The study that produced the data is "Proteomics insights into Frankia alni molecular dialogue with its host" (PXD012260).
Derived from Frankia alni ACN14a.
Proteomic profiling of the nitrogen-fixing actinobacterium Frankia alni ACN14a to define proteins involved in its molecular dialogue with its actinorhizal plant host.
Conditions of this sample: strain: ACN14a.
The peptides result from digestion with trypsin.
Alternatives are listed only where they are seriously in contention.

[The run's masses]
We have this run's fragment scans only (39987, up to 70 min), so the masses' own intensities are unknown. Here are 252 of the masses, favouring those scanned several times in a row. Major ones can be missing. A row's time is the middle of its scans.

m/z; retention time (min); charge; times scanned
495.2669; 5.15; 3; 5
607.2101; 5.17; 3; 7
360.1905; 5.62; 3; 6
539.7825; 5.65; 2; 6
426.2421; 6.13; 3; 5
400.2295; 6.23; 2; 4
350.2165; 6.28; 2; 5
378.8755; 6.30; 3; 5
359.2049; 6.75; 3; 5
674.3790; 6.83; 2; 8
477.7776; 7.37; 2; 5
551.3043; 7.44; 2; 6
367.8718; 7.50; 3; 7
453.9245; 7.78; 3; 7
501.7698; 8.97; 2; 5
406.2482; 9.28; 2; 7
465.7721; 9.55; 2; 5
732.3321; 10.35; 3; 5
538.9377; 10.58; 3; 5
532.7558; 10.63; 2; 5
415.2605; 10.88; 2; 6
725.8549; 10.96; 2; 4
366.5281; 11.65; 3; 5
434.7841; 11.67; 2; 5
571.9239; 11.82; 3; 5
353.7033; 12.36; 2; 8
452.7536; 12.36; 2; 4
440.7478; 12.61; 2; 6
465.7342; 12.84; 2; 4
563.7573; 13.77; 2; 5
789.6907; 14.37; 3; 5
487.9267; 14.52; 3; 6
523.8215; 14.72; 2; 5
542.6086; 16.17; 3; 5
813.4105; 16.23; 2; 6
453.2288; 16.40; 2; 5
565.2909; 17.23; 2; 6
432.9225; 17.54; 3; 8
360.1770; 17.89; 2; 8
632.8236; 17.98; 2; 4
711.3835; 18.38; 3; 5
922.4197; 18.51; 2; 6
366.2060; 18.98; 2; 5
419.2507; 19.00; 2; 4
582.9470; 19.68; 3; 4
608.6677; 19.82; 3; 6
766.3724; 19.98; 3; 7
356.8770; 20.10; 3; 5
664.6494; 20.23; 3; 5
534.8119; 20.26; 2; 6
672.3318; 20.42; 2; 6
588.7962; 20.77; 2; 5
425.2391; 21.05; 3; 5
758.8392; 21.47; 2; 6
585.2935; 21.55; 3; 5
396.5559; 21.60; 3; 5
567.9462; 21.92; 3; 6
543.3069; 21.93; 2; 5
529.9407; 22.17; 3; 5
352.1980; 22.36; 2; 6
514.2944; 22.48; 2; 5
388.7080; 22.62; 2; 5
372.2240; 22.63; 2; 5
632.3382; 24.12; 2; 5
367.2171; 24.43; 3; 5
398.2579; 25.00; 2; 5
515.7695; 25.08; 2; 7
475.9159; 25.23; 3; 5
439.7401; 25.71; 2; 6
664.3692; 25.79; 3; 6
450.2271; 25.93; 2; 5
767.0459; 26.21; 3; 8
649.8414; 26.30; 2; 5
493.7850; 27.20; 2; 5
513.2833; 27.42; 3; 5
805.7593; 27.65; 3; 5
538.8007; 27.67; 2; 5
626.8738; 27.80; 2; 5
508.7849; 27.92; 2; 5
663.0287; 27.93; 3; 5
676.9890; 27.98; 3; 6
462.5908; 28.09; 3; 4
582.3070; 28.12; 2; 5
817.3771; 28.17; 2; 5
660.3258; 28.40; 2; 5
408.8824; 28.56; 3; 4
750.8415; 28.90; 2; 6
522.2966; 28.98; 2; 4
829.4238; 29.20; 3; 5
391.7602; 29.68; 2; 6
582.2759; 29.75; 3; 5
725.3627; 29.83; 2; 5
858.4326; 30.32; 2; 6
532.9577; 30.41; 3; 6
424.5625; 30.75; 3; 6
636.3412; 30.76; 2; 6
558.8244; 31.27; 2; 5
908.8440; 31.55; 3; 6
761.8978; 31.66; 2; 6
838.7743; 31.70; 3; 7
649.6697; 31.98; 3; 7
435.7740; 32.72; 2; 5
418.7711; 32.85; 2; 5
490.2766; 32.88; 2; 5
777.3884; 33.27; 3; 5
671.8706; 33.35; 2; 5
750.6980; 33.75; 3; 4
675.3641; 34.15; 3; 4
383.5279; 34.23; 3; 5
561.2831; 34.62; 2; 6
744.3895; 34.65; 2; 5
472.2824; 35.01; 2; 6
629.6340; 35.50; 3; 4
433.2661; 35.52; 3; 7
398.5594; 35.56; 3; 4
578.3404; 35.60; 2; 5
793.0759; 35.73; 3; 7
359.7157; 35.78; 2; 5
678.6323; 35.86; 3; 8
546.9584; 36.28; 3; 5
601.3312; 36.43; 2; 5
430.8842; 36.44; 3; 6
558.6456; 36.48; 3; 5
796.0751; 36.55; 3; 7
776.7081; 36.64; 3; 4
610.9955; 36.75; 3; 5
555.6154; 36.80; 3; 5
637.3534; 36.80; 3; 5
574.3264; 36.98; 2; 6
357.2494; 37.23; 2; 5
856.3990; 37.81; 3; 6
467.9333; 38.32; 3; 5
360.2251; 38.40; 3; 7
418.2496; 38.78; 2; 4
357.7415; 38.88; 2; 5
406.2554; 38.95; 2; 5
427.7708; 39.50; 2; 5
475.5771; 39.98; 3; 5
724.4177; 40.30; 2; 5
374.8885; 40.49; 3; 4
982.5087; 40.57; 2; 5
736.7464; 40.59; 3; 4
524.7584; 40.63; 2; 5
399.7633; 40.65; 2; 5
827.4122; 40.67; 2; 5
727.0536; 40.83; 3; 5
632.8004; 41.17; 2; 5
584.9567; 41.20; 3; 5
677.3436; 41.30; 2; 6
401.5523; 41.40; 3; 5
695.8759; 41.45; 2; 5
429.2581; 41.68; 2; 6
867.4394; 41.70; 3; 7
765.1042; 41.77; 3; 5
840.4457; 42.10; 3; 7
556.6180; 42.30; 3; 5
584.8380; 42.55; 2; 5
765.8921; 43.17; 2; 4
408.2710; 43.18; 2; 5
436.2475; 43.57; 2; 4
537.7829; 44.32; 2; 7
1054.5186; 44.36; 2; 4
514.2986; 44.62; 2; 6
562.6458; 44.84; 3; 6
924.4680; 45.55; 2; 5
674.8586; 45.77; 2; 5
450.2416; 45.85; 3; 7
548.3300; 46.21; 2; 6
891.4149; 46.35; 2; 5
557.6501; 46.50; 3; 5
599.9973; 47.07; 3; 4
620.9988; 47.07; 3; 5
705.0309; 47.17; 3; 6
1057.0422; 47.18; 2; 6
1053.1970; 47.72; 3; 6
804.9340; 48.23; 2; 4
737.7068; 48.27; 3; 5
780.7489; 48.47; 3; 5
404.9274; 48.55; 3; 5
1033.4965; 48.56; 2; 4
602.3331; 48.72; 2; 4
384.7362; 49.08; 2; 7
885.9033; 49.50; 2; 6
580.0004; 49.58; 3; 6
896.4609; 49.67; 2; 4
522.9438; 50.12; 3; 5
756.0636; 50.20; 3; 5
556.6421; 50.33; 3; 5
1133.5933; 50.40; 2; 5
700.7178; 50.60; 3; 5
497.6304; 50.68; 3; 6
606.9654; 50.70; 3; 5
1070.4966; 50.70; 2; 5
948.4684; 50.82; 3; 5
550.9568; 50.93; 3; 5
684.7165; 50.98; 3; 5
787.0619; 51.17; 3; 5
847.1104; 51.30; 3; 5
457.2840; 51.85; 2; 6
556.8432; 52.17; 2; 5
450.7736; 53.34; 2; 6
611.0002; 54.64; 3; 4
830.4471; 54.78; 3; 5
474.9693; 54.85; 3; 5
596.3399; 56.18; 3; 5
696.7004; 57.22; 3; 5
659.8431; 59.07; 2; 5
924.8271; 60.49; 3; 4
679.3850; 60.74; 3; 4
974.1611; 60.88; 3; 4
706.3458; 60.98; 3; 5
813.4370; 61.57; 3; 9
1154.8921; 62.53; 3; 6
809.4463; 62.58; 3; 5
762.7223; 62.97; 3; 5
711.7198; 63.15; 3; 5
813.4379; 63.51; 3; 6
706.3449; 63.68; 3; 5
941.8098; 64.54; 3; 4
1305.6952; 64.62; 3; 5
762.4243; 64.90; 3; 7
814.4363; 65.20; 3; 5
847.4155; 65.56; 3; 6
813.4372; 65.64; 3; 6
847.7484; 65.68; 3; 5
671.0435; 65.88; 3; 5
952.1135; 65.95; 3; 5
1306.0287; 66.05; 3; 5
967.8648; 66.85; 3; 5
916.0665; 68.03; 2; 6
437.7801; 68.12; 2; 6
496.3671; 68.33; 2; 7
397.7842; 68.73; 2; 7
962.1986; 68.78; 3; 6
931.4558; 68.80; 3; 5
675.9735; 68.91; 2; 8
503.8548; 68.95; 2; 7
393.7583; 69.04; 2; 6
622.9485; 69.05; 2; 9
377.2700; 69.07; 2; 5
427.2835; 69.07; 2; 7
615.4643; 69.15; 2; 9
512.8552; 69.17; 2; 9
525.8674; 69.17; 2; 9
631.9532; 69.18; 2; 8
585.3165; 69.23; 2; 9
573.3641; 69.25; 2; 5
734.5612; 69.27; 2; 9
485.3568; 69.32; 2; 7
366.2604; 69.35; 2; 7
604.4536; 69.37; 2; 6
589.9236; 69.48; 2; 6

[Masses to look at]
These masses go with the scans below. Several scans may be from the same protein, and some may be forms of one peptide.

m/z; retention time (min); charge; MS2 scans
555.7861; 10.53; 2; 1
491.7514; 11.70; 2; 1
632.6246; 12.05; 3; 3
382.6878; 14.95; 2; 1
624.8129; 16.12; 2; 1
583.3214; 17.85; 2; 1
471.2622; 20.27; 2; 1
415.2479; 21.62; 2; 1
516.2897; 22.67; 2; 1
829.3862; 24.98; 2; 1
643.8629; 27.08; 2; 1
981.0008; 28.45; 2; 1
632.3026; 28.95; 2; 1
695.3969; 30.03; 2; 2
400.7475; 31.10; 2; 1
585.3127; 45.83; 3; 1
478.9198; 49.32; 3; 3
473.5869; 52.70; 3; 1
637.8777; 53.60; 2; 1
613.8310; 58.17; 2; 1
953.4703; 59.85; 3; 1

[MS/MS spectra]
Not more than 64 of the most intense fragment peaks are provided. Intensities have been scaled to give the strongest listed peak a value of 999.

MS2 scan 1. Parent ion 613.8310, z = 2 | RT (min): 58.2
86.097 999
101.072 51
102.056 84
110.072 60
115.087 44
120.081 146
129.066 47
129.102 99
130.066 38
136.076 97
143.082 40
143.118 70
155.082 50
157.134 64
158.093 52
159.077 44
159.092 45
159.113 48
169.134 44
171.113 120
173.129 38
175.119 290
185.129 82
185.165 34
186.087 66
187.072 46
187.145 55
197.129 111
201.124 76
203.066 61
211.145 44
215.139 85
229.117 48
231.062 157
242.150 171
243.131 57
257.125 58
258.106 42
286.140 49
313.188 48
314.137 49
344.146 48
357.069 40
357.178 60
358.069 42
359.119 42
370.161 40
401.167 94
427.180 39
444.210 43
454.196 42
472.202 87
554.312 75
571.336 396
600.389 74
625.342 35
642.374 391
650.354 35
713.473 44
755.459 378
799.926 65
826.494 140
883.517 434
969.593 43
Proposed peptide: DDLGALAPLWR
How sure: 99%
From: Uncharacterized protein (FRAAL1867, Q0RPL4)
Identified fragments: y1 at 175.119, y4 at 571.336, y5 at 642.374, y6 at 755.459, y7 at 826.494, y8 at 883.517, b2 at 231.062, b3 at 344.146, b4 at 401.167, b5 at 472.202, y1-NH3 at 158.093, y4-NH3 at 554.312, y5-NH3 at 625.342, b5-H2O at 454.196, a2 at 203.066, a5 at 444.210, internal GA-CO at 101.072, internal GA at 129.066, internal LG-CO at 143.118, internal AL-CO at 157.134, internal LG at 171.113, internal AL at 185.129, internal DL-CO at 201.124, internal PL at 211.145, internal DL at 229.117, internal LGA at 242.150, internal DLG at 286.140, internal GALA at 313.188, internal DLGA at 357.178, imm(L/I) at 86.097, imm(W) at 159.092

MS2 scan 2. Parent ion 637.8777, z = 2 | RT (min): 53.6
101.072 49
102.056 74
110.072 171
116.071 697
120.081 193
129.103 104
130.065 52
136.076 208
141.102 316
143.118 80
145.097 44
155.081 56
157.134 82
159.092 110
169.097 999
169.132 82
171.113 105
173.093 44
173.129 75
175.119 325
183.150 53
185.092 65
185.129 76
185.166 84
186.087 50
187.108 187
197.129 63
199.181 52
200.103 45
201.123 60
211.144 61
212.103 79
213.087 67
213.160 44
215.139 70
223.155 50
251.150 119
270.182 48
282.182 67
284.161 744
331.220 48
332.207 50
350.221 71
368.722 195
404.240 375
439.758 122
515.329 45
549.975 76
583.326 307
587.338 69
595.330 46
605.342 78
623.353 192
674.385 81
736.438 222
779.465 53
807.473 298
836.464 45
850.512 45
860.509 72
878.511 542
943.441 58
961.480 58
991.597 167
Proposed peptide: HLVTTALAALPAP
How sure: 99%
From: Nudix hydrolase (FRAAL1512, Q0RQK6)
Identified fragments: y1 at 116.071, y2 at 187.108, y3 at 284.161, b2 at 251.150, b3 at 350.221, b6 at 623.353, b7 at 736.438, b7^2+ at 368.722, b8 at 807.473, b8^2+ at 404.240, b9 at 878.511, b9^2+ at 439.758, b10 at 991.597, y2-H2O at 169.097, b3-H2O at 332.207, b6-H2O at 605.342, b9-H2O at 860.509, a2 at 223.155, a9 at 850.512, internal TA-CO at 145.097, internal TA-H2O at 155.081, internal AL-CO at 157.134, internal TA at 173.093, internal VT-CO at 173.129, internal LP-CO at 183.150, internal AL at 185.129, internal LV-CO at 185.166, internal VT at 201.123, internal LP at 211.144, internal LV at 213.160, internal ALP at 282.182, imm(H) at 110.072

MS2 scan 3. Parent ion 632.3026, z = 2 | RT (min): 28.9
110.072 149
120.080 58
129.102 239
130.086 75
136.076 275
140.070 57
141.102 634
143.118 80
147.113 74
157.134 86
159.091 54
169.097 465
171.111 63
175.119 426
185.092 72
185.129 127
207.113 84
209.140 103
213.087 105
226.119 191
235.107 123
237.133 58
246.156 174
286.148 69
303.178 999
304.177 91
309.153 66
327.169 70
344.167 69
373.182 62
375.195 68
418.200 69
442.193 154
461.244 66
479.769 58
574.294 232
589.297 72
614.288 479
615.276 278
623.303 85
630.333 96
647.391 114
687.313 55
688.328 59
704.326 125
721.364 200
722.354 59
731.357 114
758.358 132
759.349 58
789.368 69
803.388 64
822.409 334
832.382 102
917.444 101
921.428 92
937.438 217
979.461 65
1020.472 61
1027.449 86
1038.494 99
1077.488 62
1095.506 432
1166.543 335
Proposed peptide: PAGTDTFGVDQR
How sure: 99%
From: NADH-quinone oxidoreductase (nuoG, Q0RRW2)
Identified fragments: y1 at 175.119, y2 at 303.178, y3 at 418.200, y5 at 574.294, y6 at 721.364, y7 at 822.409, y8 at 937.438, y9 at 1038.494, y10 at 1095.506, y11 at 1166.543, b2 at 169.097, b3 at 226.119, b4 at 327.169, b5 at 442.193, y2-NH3 at 286.148, y9-H2O at 1020.472, y10-H2O at 1077.488, b4-H2O at 309.153, a2 at 141.102, p-H2O^2+ at 623.303, imm(F) at 120.080

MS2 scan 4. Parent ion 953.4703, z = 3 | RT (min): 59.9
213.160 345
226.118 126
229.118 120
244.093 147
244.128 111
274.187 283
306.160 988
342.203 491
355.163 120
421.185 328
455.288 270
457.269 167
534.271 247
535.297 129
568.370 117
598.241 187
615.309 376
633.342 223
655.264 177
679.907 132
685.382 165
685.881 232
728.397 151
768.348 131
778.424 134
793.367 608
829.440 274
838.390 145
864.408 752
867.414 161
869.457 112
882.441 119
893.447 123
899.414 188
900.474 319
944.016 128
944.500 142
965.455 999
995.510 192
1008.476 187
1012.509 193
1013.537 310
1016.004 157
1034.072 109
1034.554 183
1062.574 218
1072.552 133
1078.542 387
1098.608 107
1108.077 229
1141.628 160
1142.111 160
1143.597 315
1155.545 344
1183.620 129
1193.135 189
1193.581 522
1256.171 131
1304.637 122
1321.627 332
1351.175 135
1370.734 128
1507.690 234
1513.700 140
Proposed peptide: LVELLDADGSLGPAGEQDLTAC(+57.02)VLDMR
How sure: 99%
From: Exopolyphosphatase (FRAAL0968, Q0RS31)
Identified fragments: y2 at 306.160, y3 at 421.185, y4 at 534.271, y5 at 633.342, y6 at 793.367, y7 at 864.408, y8 at 965.455, y9 at 1078.542, y11 at 1321.627, y13 at 1507.690, y15^2+ at 838.390, b2 at 213.160, b3 at 342.203, b4 at 455.288, b5 at 568.370, b8 at 869.457, b12 at 1183.620, b10-H2O at 995.510, internal GPA at 226.118, internal VE at 229.118, internal QD at 244.093, internal PAGE at 355.163

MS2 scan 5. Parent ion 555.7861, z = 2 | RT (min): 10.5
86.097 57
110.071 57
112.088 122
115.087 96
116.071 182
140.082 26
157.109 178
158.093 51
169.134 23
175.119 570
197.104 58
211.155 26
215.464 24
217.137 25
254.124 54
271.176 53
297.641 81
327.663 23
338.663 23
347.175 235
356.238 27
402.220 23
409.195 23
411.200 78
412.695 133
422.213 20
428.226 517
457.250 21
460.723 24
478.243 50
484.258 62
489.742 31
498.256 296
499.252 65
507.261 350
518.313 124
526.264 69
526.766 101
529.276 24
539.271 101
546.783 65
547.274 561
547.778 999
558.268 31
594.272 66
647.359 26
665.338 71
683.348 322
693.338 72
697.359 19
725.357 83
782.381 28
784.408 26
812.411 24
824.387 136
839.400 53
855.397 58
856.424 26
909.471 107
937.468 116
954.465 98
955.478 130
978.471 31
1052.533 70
Proposed peptide: RVGDEPAGGRP
How sure: 99%
From: NADH-quinone oxidoreductase (nuoG, Q0RRW2)
Identified fragments: y1 at 116.071, y5 at 457.250, y7 at 683.348, y9 at 855.397, y10 at 954.465, b4 at 428.226, b6^2+ at 327.663, b7 at 725.357, b8 at 782.381, b9 at 839.400, b10^2+ at 498.256, y7-H2O at 665.338, b4-NH3 at 411.200, b10-NH3 at 978.471, b10-NH3^2+ at 489.742, a7 at 697.359, p-H2O^2+ at 546.783, p-NH3^2+ at 547.274, imm(R-NH3) at 112.088
Apparently also in the isolation window: RGNHEVMIR, charge 2, m/z 556.29; its peaks: y1 at 175.119, y4 at 518.313, b5 at 594.272, y5 at 647.359, b7 at 824.387, b8 at 937.468, y8 at 955.478

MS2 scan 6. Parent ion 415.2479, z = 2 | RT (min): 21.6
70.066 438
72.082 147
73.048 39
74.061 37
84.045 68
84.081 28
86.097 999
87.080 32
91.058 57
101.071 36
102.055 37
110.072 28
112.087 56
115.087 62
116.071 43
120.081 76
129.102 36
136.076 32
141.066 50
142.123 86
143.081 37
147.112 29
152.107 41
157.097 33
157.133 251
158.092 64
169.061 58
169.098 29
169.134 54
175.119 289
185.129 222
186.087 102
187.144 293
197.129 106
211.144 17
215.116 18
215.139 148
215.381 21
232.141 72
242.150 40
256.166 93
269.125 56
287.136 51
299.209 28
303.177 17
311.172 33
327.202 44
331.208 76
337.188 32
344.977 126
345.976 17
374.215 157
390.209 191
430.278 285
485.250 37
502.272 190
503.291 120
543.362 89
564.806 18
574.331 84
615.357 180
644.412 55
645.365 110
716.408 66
Proposed peptide: LAAAIGASR
How sure: 95%
From: Uncharacterized protein (FRAAL1481, Q0RQN6)
Identified fragments: y1 at 175.119, y4 at 390.209, y5 at 503.291, y6 at 574.331, y7 at 645.365, y8 at 716.408, b2 at 185.129, b3 at 256.166, b4 at 327.202, y1-NH3 at 158.092, a2 at 157.133, a4 at 299.209, internal AIG at 242.150, imm(L/I) at 86.097, imm(R-NH3) at 112.087

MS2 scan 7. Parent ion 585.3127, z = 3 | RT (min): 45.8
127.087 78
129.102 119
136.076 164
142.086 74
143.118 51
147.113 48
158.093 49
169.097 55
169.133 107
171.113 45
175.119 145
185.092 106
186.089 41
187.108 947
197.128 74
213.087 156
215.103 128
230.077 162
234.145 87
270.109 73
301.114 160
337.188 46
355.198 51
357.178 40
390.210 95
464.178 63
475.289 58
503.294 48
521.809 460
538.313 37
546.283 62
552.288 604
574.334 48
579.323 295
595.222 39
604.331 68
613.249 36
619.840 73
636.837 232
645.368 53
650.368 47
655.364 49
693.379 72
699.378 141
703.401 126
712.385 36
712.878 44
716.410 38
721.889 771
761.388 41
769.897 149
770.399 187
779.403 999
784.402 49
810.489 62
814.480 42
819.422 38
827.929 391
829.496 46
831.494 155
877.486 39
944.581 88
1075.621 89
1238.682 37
Compared with scan 6, this peptide measures about 924.44 Da heavier. Shared peaks include scan 6's y1, y4, y5, y6, y7 and y8.
Proposed peptide: VPDGLDDGRLAAAIGASR
How sure: 99%
From: Uncharacterized protein (FRAAL1481, Q0RQN6)
Identified fragments: y1 at 175.119, y4 at 390.210, y5 at 503.294, y6 at 574.334, y7 at 645.368, y8 at 716.410, y9 at 829.496, y11^2+ at 521.809, y12^2+ at 579.323, y13^2+ at 636.837, y14^2+ at 693.379, y15^2+ at 721.889, y16^2+ at 779.403, y17^2+ at 827.929, y17^3+ at 552.288, b2 at 197.128, y1-NH3 at 158.093, y8-NH3 at 699.378, y15-H2O^2+ at 712.878, y16-H2O^2+ at 770.399, y17-NH3^2+ at 819.422, b11-H2O^2+ at 546.283, a2 at 169.133, internal GL-CO at 143.118, internal GL at 171.113, internal PD-CO at 185.092, internal PD at 213.087, internal PDG at 270.109, internal PDGLDD at 613.249

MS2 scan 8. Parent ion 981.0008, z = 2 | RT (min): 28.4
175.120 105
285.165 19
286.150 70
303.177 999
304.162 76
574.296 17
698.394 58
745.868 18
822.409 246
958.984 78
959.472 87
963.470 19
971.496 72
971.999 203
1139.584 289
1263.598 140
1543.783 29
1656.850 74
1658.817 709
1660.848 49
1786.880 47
Against scan 3, this peptide measures about 697.40 Da heavier. Shared peaks include scan 3's y1, y2, y5 and y7. Shifted by that mass: that scan's b5 to 1139.584 (b13 here).
Proposed peptide: IAAGGTARPAGTDTFGVDQR
How sure: 90%
From: NADH-quinone oxidoreductase (nuoG, Q0RRW2)
Identified fragments: y1 at 175.120, y2 at 303.177, y5 at 574.296, y7 at 822.409, y12 at 1263.598, y14^2+ at 745.868, b8 at 698.394, b13 at 1139.584, b17 at 1543.783, b18 at 1658.817, b19 at 1786.880, y2-H2O at 285.165, y2-NH3 at 286.150, p-H2O^2+ at 971.999

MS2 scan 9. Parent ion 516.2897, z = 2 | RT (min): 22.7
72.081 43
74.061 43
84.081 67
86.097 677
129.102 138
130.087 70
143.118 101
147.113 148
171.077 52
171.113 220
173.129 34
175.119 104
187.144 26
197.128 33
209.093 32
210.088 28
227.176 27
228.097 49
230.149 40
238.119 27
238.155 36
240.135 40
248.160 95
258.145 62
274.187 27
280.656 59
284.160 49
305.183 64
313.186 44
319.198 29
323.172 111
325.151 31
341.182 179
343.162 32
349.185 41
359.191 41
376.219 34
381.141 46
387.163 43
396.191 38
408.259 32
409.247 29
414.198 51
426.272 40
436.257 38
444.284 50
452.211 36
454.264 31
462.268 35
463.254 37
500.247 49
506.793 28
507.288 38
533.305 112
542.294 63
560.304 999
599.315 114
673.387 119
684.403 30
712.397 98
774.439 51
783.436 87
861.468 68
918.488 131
Proposed peptide: LGSTIPSASAK
How sure: 99%
From: Uncharacterized protein (FRAAL1481, Q0RQN6)
Identified fragments: y1 at 147.113, y3 at 305.183, y4 at 376.219, y5 at 463.254, y6 at 560.304, y6^2+ at 280.656, y7 at 673.387, y8 at 774.439, y9 at 861.468, y10 at 918.488, b2 at 171.113, b3 at 258.145, b4 at 359.191, y1-H2O at 129.102, y1-NH3 at 130.087, y6-H2O at 542.294, b3-H2O at 240.135, b4-H2O at 341.182, b5-H2O at 454.264, a2 at 143.118, a3 at 230.149, p-H2O^2+ at 507.288, internal PSAS at 343.162, internal PSASA at 414.198, imm(T) at 74.061, imm(K-NH3) at 84.081, imm(L/I) at 86.097

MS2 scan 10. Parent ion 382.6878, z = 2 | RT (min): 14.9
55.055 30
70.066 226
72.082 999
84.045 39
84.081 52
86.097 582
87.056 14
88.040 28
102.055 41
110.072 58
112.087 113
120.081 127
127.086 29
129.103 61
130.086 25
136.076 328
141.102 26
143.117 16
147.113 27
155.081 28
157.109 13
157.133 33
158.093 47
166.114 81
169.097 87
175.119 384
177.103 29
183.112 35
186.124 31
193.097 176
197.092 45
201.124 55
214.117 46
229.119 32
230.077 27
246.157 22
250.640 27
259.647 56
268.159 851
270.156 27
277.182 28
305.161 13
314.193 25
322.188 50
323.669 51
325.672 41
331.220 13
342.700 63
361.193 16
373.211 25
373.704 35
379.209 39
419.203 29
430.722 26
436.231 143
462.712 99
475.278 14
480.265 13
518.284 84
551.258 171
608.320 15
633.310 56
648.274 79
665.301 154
Proposed peptide: no reliable match

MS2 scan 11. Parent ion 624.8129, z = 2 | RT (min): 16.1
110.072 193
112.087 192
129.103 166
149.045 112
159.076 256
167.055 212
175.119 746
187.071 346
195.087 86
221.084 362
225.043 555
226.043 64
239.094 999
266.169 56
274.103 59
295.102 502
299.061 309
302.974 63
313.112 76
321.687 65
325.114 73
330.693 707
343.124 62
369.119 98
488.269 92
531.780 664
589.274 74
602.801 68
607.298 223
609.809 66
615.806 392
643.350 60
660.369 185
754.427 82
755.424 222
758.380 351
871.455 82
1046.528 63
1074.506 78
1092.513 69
Proposed peptide: GESSIDETVRR
How sure: 80%
Could also be: anything else (confidence 20%)
From: Nudix hydrolase (FRAAL1512, Q0RQK6), if the peptide is right
Identified fragments: y1 at 175.119, y5^2+ at 330.693, y8^2+ at 488.269, y9^2+ at 531.780, b2 at 187.071, b3 at 274.103, b10 at 1074.506, y5-NH3 at 643.350, y5-H2O^2+ at 321.687, y6-NH3 at 758.380, y7-NH3 at 871.455, b4-H2O at 343.124, a2 at 159.076, p-H2O^2+ at 615.806, imm(R-NH3) at 112.087

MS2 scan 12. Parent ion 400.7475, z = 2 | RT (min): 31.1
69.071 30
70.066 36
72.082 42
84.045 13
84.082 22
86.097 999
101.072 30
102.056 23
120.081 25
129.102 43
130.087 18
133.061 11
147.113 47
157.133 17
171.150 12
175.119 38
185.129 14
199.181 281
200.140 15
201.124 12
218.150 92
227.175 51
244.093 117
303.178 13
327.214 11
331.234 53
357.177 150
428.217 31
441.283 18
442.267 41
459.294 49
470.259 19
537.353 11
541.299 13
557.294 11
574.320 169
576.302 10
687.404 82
Proposed peptide: ILDQLAK
How sure: 65%
Could also be: LLDQIAK (confidence 35%)
These differ only by I and L, which have the same mass.
From: Uncharacterized protein (FRAAL1481, Q0RQN6)
Identified fragments (top candidate): y1 at 147.113, y2 at 218.150, y3 at 331.234, y4 at 459.294, y5 at 574.320, y6 at 687.404, b2 at 227.175, b4 at 470.259, y1-H2O at 129.102, y1-NH3 at 130.087, y2-H2O at 200.140, y2-NH3 at 201.124, y4-H2O at 441.283, y4-NH3 at 442.267, y5-NH3 at 557.294, a2 at 199.181, internal LA-CO at 157.133, internal LA at 185.129, internal DQ at 244.093, internal LDQ at 357.177, internal DQLA at 428.217, imm(Q-NH3) at 84.045, imm(K-NH3) at 84.082, imm(L/I) at 86.097, imm(Q) at 101.072

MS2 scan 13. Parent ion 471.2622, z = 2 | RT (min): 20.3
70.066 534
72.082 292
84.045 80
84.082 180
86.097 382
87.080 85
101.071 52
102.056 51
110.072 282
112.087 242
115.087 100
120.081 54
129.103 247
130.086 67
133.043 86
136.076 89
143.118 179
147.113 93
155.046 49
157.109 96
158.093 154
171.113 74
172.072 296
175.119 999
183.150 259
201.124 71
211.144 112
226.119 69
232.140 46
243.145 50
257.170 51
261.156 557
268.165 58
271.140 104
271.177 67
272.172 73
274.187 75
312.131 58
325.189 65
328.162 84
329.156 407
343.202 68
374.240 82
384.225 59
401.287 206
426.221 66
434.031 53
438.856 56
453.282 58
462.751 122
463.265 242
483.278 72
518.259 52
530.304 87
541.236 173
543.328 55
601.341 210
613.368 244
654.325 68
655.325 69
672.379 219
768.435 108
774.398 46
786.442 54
Proposed peptide: RGDPDLLR
How sure: 98%
From: Uncharacterized protein (FRAAL1867, Q0RPL4)
Identified fragments: y1 at 175.119, y3 at 401.287, y5 at 613.368, b3 at 329.156, b5 at 541.236, b6 at 654.325, y1-H2O at 157.109, y1-NH3 at 158.093, y2-NH3 at 271.177, b3-NH3 at 312.131, p-NH3^2+ at 462.751, imm(P) at 70.066, imm(L/I) at 86.097, imm(R-NH3) at 112.087
Apparently also in the isolation window: GNVAAANLGR, charge 2, m/z 471.76; its peaks: b2 at 172.072, y2 at 232.140, b3 at 271.140, y5 at 530.304, y6 at 601.341, y7 at 672.379

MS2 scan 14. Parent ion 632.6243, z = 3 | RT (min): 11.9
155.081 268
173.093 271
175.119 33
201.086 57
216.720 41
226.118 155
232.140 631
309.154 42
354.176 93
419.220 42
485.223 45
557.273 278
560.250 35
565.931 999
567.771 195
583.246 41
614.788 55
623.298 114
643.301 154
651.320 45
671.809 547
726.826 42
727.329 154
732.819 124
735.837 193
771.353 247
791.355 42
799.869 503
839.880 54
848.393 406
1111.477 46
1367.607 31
Proposed peptide: AEPGAQGGDAAGDRQAPDGR
How sure: 99%
From: Exopolyphosphatase (FRAAL0968, Q0RS31)
Identified fragments: y1 at 175.119, y2 at 232.140, y11^2+ at 557.273, y12^2+ at 614.788, y13^2+ at 643.301, y14^2+ at 671.809, y15^2+ at 735.837, y16^2+ at 771.353, y17^2+ at 799.869, y18^2+ at 848.393, y18^3+ at 565.931, b2 at 201.086, b16^2+ at 726.826, y15-NH3^2+ at 727.329, y17-NH3^2+ at 791.355, y18-NH3^2+ at 839.880, a2 at 173.093, internal PG at 155.081, internal PGA at 226.118, internal PGAQ at 354.176

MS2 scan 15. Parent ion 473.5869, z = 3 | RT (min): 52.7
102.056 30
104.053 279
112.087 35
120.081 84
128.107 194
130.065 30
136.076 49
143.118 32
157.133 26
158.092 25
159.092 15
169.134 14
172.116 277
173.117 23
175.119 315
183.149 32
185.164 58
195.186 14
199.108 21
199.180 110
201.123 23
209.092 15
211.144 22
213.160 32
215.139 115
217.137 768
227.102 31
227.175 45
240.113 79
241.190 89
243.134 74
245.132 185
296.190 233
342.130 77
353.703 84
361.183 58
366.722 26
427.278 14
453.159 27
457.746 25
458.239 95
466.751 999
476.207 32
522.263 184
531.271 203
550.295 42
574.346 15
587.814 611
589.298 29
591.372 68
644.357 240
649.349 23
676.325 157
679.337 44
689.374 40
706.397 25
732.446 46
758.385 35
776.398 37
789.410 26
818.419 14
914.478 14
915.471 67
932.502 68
Proposed peptide: MLIEPEDFLRR
How sure: 99%
From: Nudix hydrolase (FRAAL1512, Q0RQK6)
Identified fragments: y1 at 175.119, y4 at 591.372, y4^2+ at 296.190, y5 at 706.397, y5^2+ at 353.703, y7 at 932.502, y7^2+ at 466.751, y8^2+ at 531.271, y9^2+ at 587.814, y10^2+ at 644.357, b2 at 245.132, y1-NH3 at 158.092, y3-NH3 at 427.278, y4-NH3 at 574.346, y5-NH3 at 689.374, y6-NH3 at 818.419, y7-H2O at 914.478, y7-NH3 at 915.471, y7-H2O^2+ at 457.746, y7-NH3^2+ at 458.239, y8-H2O^2+ at 522.263, a2 at 217.137, internal EP-CO at 199.108, internal LI-CO at 199.180, internal EP-H2O at 209.092, internal IE-CO at 215.139, internal EP at 227.102, internal LI at 227.175, internal IE at 243.134, internal PED at 342.130, internal PEDFLR at 758.385, imm(E) at 102.056, imm(M) at 104.053, imm(R-NH3) at 112.087, imm(F) at 120.081

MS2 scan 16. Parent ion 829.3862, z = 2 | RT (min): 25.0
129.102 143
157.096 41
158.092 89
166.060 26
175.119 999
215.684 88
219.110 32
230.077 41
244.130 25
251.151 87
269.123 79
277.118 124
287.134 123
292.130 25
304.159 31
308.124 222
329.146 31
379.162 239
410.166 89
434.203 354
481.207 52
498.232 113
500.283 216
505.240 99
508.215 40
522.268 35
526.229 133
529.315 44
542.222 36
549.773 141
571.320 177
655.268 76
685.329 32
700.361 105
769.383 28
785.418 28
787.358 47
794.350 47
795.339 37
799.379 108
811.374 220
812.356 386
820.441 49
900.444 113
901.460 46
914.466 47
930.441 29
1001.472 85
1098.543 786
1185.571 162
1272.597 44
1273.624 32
Proposed peptide: GVGGDSSPTAEEAPVER
How sure: 99%
From: Uncharacterized protein (FRAAL1481, Q0RQN6)
Identified fragments: y1 at 175.119, y2 at 304.159, y4 at 500.283, y5 at 571.320, y6 at 700.361, y8 at 900.444, y9 at 1001.472, y10 at 1098.543, y10^2+ at 549.773, y11 at 1185.571, y12 at 1272.597, b2 at 157.096, y1-NH3 at 158.092, y2-NH3 at 287.134, y13-H2O^2+ at 685.329, b7-H2O at 542.222, b10-H2O at 811.374, a2 at 129.102, internal GGD at 230.077, internal VGGD at 329.146

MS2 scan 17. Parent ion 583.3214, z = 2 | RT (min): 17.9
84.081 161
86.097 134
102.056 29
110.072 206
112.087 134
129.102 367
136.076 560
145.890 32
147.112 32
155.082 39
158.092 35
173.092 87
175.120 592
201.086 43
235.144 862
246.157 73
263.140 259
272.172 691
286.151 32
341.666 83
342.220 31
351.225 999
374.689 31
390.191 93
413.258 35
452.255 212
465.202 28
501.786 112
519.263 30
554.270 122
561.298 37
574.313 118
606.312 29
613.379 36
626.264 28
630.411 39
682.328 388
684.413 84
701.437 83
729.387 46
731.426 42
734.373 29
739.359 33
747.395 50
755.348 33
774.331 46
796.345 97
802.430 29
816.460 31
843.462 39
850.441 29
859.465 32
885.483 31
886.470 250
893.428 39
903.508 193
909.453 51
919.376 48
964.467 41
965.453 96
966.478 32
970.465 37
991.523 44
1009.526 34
Proposed peptide: YVSDATVVRR
How sure: 99%
From: Uncharacterized protein (FRAAL1867, Q0RPL4)
Identified fragments: y1 at 175.120, y5 at 630.411, y6 at 701.437, y6^2+ at 351.225, y7 at 816.460, y8 at 903.508, y8^2+ at 452.255, y9^2+ at 501.786, b2 at 263.140, b4 at 465.202, b9 at 991.523, y1-NH3 at 158.092, y3-NH3 at 413.258, y5-NH3 at 613.379, y6-NH3 at 684.413, y6-H2O^2+ at 342.220, y8-H2O at 885.483, y8-NH3 at 886.470, a2 at 235.144, p-H2O^2+ at 574.313, internal AT-H2O at 155.082, internal AT at 173.092, imm(R-NH3) at 112.087, imm(Y) at 136.076

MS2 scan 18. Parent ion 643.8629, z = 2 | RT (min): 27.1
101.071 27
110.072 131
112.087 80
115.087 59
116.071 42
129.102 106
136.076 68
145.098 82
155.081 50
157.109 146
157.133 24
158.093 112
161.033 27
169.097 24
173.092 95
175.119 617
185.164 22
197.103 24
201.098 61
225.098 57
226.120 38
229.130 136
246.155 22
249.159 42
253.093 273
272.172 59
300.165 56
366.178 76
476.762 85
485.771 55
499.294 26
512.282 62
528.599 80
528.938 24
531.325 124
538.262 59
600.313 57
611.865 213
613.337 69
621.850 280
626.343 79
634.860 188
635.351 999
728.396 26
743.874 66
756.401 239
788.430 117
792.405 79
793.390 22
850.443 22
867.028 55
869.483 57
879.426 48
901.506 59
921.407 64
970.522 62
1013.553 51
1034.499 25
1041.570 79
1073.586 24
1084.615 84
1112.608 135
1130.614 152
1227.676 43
Proposed peptide: RGTALGAELTAAR
How sure: 99%
From: NADH-quinone oxidoreductase (nuoG, Q0RRW2)
Identified fragments: y1 at 175.119, y2 at 246.155, y5 at 531.325, y8 at 788.430, y9 at 901.506, y11 at 1073.586, y12 at 1130.614, b5 at 499.294, b8 at 756.401, b9 at 869.483, b10 at 970.522, b10^2+ at 485.771, b11 at 1041.570, b12 at 1112.608, y1-H2O at 157.109, y1-NH3 at 158.093, y2-NH3 at 229.130, y3-NH3 at 300.165, b2-NH3 at 197.103, b10-H2O^2+ at 476.762, b11-H2O^2+ at 512.282, a12 at 1084.615, p-H2O^2+ at 634.860, p-NH3^2+ at 635.351, internal TA-CO at 145.098, internal TA-H2O at 155.081, internal TA at 173.092, imm(R-NH3) at 112.087

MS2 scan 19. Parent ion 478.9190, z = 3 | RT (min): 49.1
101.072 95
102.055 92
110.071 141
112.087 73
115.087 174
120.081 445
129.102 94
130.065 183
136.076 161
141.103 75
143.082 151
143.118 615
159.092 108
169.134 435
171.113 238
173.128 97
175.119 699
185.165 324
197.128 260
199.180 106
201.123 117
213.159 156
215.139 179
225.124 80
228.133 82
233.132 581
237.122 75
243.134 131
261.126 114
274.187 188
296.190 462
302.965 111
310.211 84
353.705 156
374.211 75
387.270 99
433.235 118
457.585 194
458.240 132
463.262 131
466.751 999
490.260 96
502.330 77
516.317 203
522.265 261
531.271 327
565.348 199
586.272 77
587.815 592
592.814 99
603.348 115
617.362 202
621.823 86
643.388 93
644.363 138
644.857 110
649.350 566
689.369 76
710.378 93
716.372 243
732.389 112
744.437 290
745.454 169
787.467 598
Relative to scan 15, this peptide measures about 16.00 Da heavier. Shared peaks include scan 15's y1, y4^2+, y5^2+, y7^2+, y8^2+, y9^2+ and y10^2+. Shifted by that mass: scan 15's b2 to 261.126.
Proposed peptide: M(+15.99)LIEPEDFLRR
How sure: 99%
From: Nudix hydrolase (FRAAL1512, Q0RQK6)
Identified fragments: y1 at 175.119, y4^2+ at 296.190, y5^2+ at 353.705, y7^2+ at 466.751, y8^2+ at 531.271, y9^2+ at 587.815, y10^2+ at 644.363, b2 at 261.126, b3 at 374.211, y5-NH3 at 689.369, y7-NH3^2+ at 458.240, y8-H2O^2+ at 522.265, b2-CH4SO at 197.128, b3-CH4SO at 310.211, a2 at 233.132, p-CH4SO^3+ at 457.585, imm(E) at 102.055, imm(R-NH3) at 112.087, imm(F) at 120.081

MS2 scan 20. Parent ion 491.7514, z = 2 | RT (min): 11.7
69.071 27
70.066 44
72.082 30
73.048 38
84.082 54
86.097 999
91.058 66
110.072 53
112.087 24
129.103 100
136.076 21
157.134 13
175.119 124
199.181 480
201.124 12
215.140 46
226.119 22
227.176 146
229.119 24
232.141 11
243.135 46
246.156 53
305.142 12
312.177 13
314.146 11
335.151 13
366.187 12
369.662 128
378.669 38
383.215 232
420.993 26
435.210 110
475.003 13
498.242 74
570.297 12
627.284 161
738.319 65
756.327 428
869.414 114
Proposed peptide: ILEEDHAR
How sure: 99%
From: Uncharacterized protein (FRAAL1867, Q0RPL4)
Identified fragments: y1 at 175.119, y2 at 246.156, y3 at 383.215, y4 at 498.242, y5 at 627.284, y5^2+ at 314.146, y6 at 756.327, y6^2+ at 378.669, y7 at 869.414, y7^2+ at 435.210, b2 at 227.176, y3-NH3 at 366.187, y5-H2O^2+ at 305.142, y6-H2O at 738.319, y6-H2O^2+ at 369.662, a2 at 199.181, internal LE-CO at 215.140, internal LE at 243.135, imm(L/I) at 86.097, imm(H) at 110.072, imm(R-NH3) at 112.087

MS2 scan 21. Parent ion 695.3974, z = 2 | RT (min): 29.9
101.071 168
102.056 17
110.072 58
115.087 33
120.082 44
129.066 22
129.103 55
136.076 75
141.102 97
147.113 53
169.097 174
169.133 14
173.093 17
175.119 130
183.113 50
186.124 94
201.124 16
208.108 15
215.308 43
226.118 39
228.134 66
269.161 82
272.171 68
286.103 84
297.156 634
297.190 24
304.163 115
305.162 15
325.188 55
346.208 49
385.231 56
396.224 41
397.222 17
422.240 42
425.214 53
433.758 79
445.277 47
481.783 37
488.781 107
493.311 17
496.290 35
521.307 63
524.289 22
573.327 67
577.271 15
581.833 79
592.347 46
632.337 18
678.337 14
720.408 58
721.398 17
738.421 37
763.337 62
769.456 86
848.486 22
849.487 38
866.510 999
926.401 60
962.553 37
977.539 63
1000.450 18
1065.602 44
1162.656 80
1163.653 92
Proposed peptide: GAVPAQPPVQVAQK
How sure: 99%
From: Uncharacterized protein (FRAAL1481, Q0RQN6)
Identified fragments: y1 at 147.113, y3 at 346.208, y4 at 445.277, y7 at 769.456, y7^2+ at 385.231, y8 at 866.510, y8^2+ at 433.758, y10 at 1065.602, y11 at 1162.656, y11^2+ at 581.833, b2 at 129.066, b3 at 228.134, b4 at 325.188, b5 at 396.224, y1-H2O at 129.103, y8-NH3 at 849.487, y9-NH3 at 977.539, a2 at 101.071, a4 at 297.190, internal PA-CO at 141.102, internal PA at 169.097, internal QP at 226.118, internal PAQ at 297.156, internal QPPV at 422.240, internal PPVQV at 521.307, internal PPVQVA at 592.347, y11 isotope at 1163.653

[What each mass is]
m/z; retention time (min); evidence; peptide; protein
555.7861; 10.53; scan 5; RVGDEPAGGRP; nuoG
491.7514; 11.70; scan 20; ILEEDHAR; Uncharacterized protein (Q0RPL4)
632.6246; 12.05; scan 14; AEPGAQGGDAAGDRQAPDGR; Exopolyphosphatase (Q0RS31)
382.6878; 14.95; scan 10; unknown; -
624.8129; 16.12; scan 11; GESSIDETVRR (uncertain); Nudix hydrolase (Q0RQK6), if the peptide is right
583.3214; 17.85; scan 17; YVSDATVVRR; Uncharacterized protein (Q0RPL4)
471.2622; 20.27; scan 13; RGDPDLLR; Uncharacterized protein (Q0RPL4)
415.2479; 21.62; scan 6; LAAAIGASR; Uncharacterized protein (Q0RQN6)
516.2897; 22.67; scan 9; LGSTIPSASAK; Uncharacterized protein (Q0RQN6)
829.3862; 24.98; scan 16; GVGGDSSPTAEEAPVER; Uncharacterized protein (Q0RQN6)
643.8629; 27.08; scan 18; RGTALGAELTAAR; nuoG
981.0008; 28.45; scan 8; IAAGGTARPAGTDTFGVDQR; nuoG
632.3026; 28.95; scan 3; PAGTDTFGVDQR; nuoG
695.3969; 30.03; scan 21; GAVPAQPPVQVAQK; Uncharacterized protein (Q0RQN6)
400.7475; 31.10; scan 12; ILDQLAK (I or L uncertain); Uncharacterized protein (Q0RQN6)
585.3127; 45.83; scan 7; VPDGLDDGRLAAAIGASR; Uncharacterized protein (Q0RQN6)
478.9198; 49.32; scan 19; M(+15.99)LIEPEDFLRR; Nudix hydrolase (Q0RQK6)
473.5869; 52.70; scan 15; MLIEPEDFLRR; Nudix hydrolase (Q0RQK6)
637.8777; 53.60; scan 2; HLVTTALAALPAP; Nudix hydrolase (Q0RQK6)
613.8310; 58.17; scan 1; DDLGALAPLWR; Uncharacterized protein (Q0RPL4)
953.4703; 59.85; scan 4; LVELLDADGSLGPAGEQDLTAC(+57.02)VLDMR; Exopolyphosphatase (Q0RS31)

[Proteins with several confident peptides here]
- Scans 1, 13, 17 and 20: 4 peptides of Uncharacterized protein (FRAAL1867, Q0RPL4). These scans cover residues 40-47, 65-75 and 131-148 of its 171 residues.
- Scans 2, 15 and 19: 2 peptides of Nudix hydrolase (FRAAL1512, Q0RQK6). These scans cover residues 94-104 and 115-127 of its 127 residues. Scan 11 may belong here too.
- Scans 3, 5, 8 and 18: 4 peptides of NADH-quinone oxidoreductase (nuoG, Q0RRW2). These scans cover residues 810-842 and 896-906 of its 906 residues.
- Scans 4 and 14: 2 peptides of Exopolyphosphatase (FRAAL0968, Q0RS31). These scans cover residues 22-41 and 150-176 of its 423 residues.
- Scans 6, 7, 9, 12, 16 and 21: 6 peptides of Uncharacterized protein (FRAAL1481, Q0RQN6). These scans cover residues 8-32, 253-266, 309-319 and 390-406 of its 426 residues.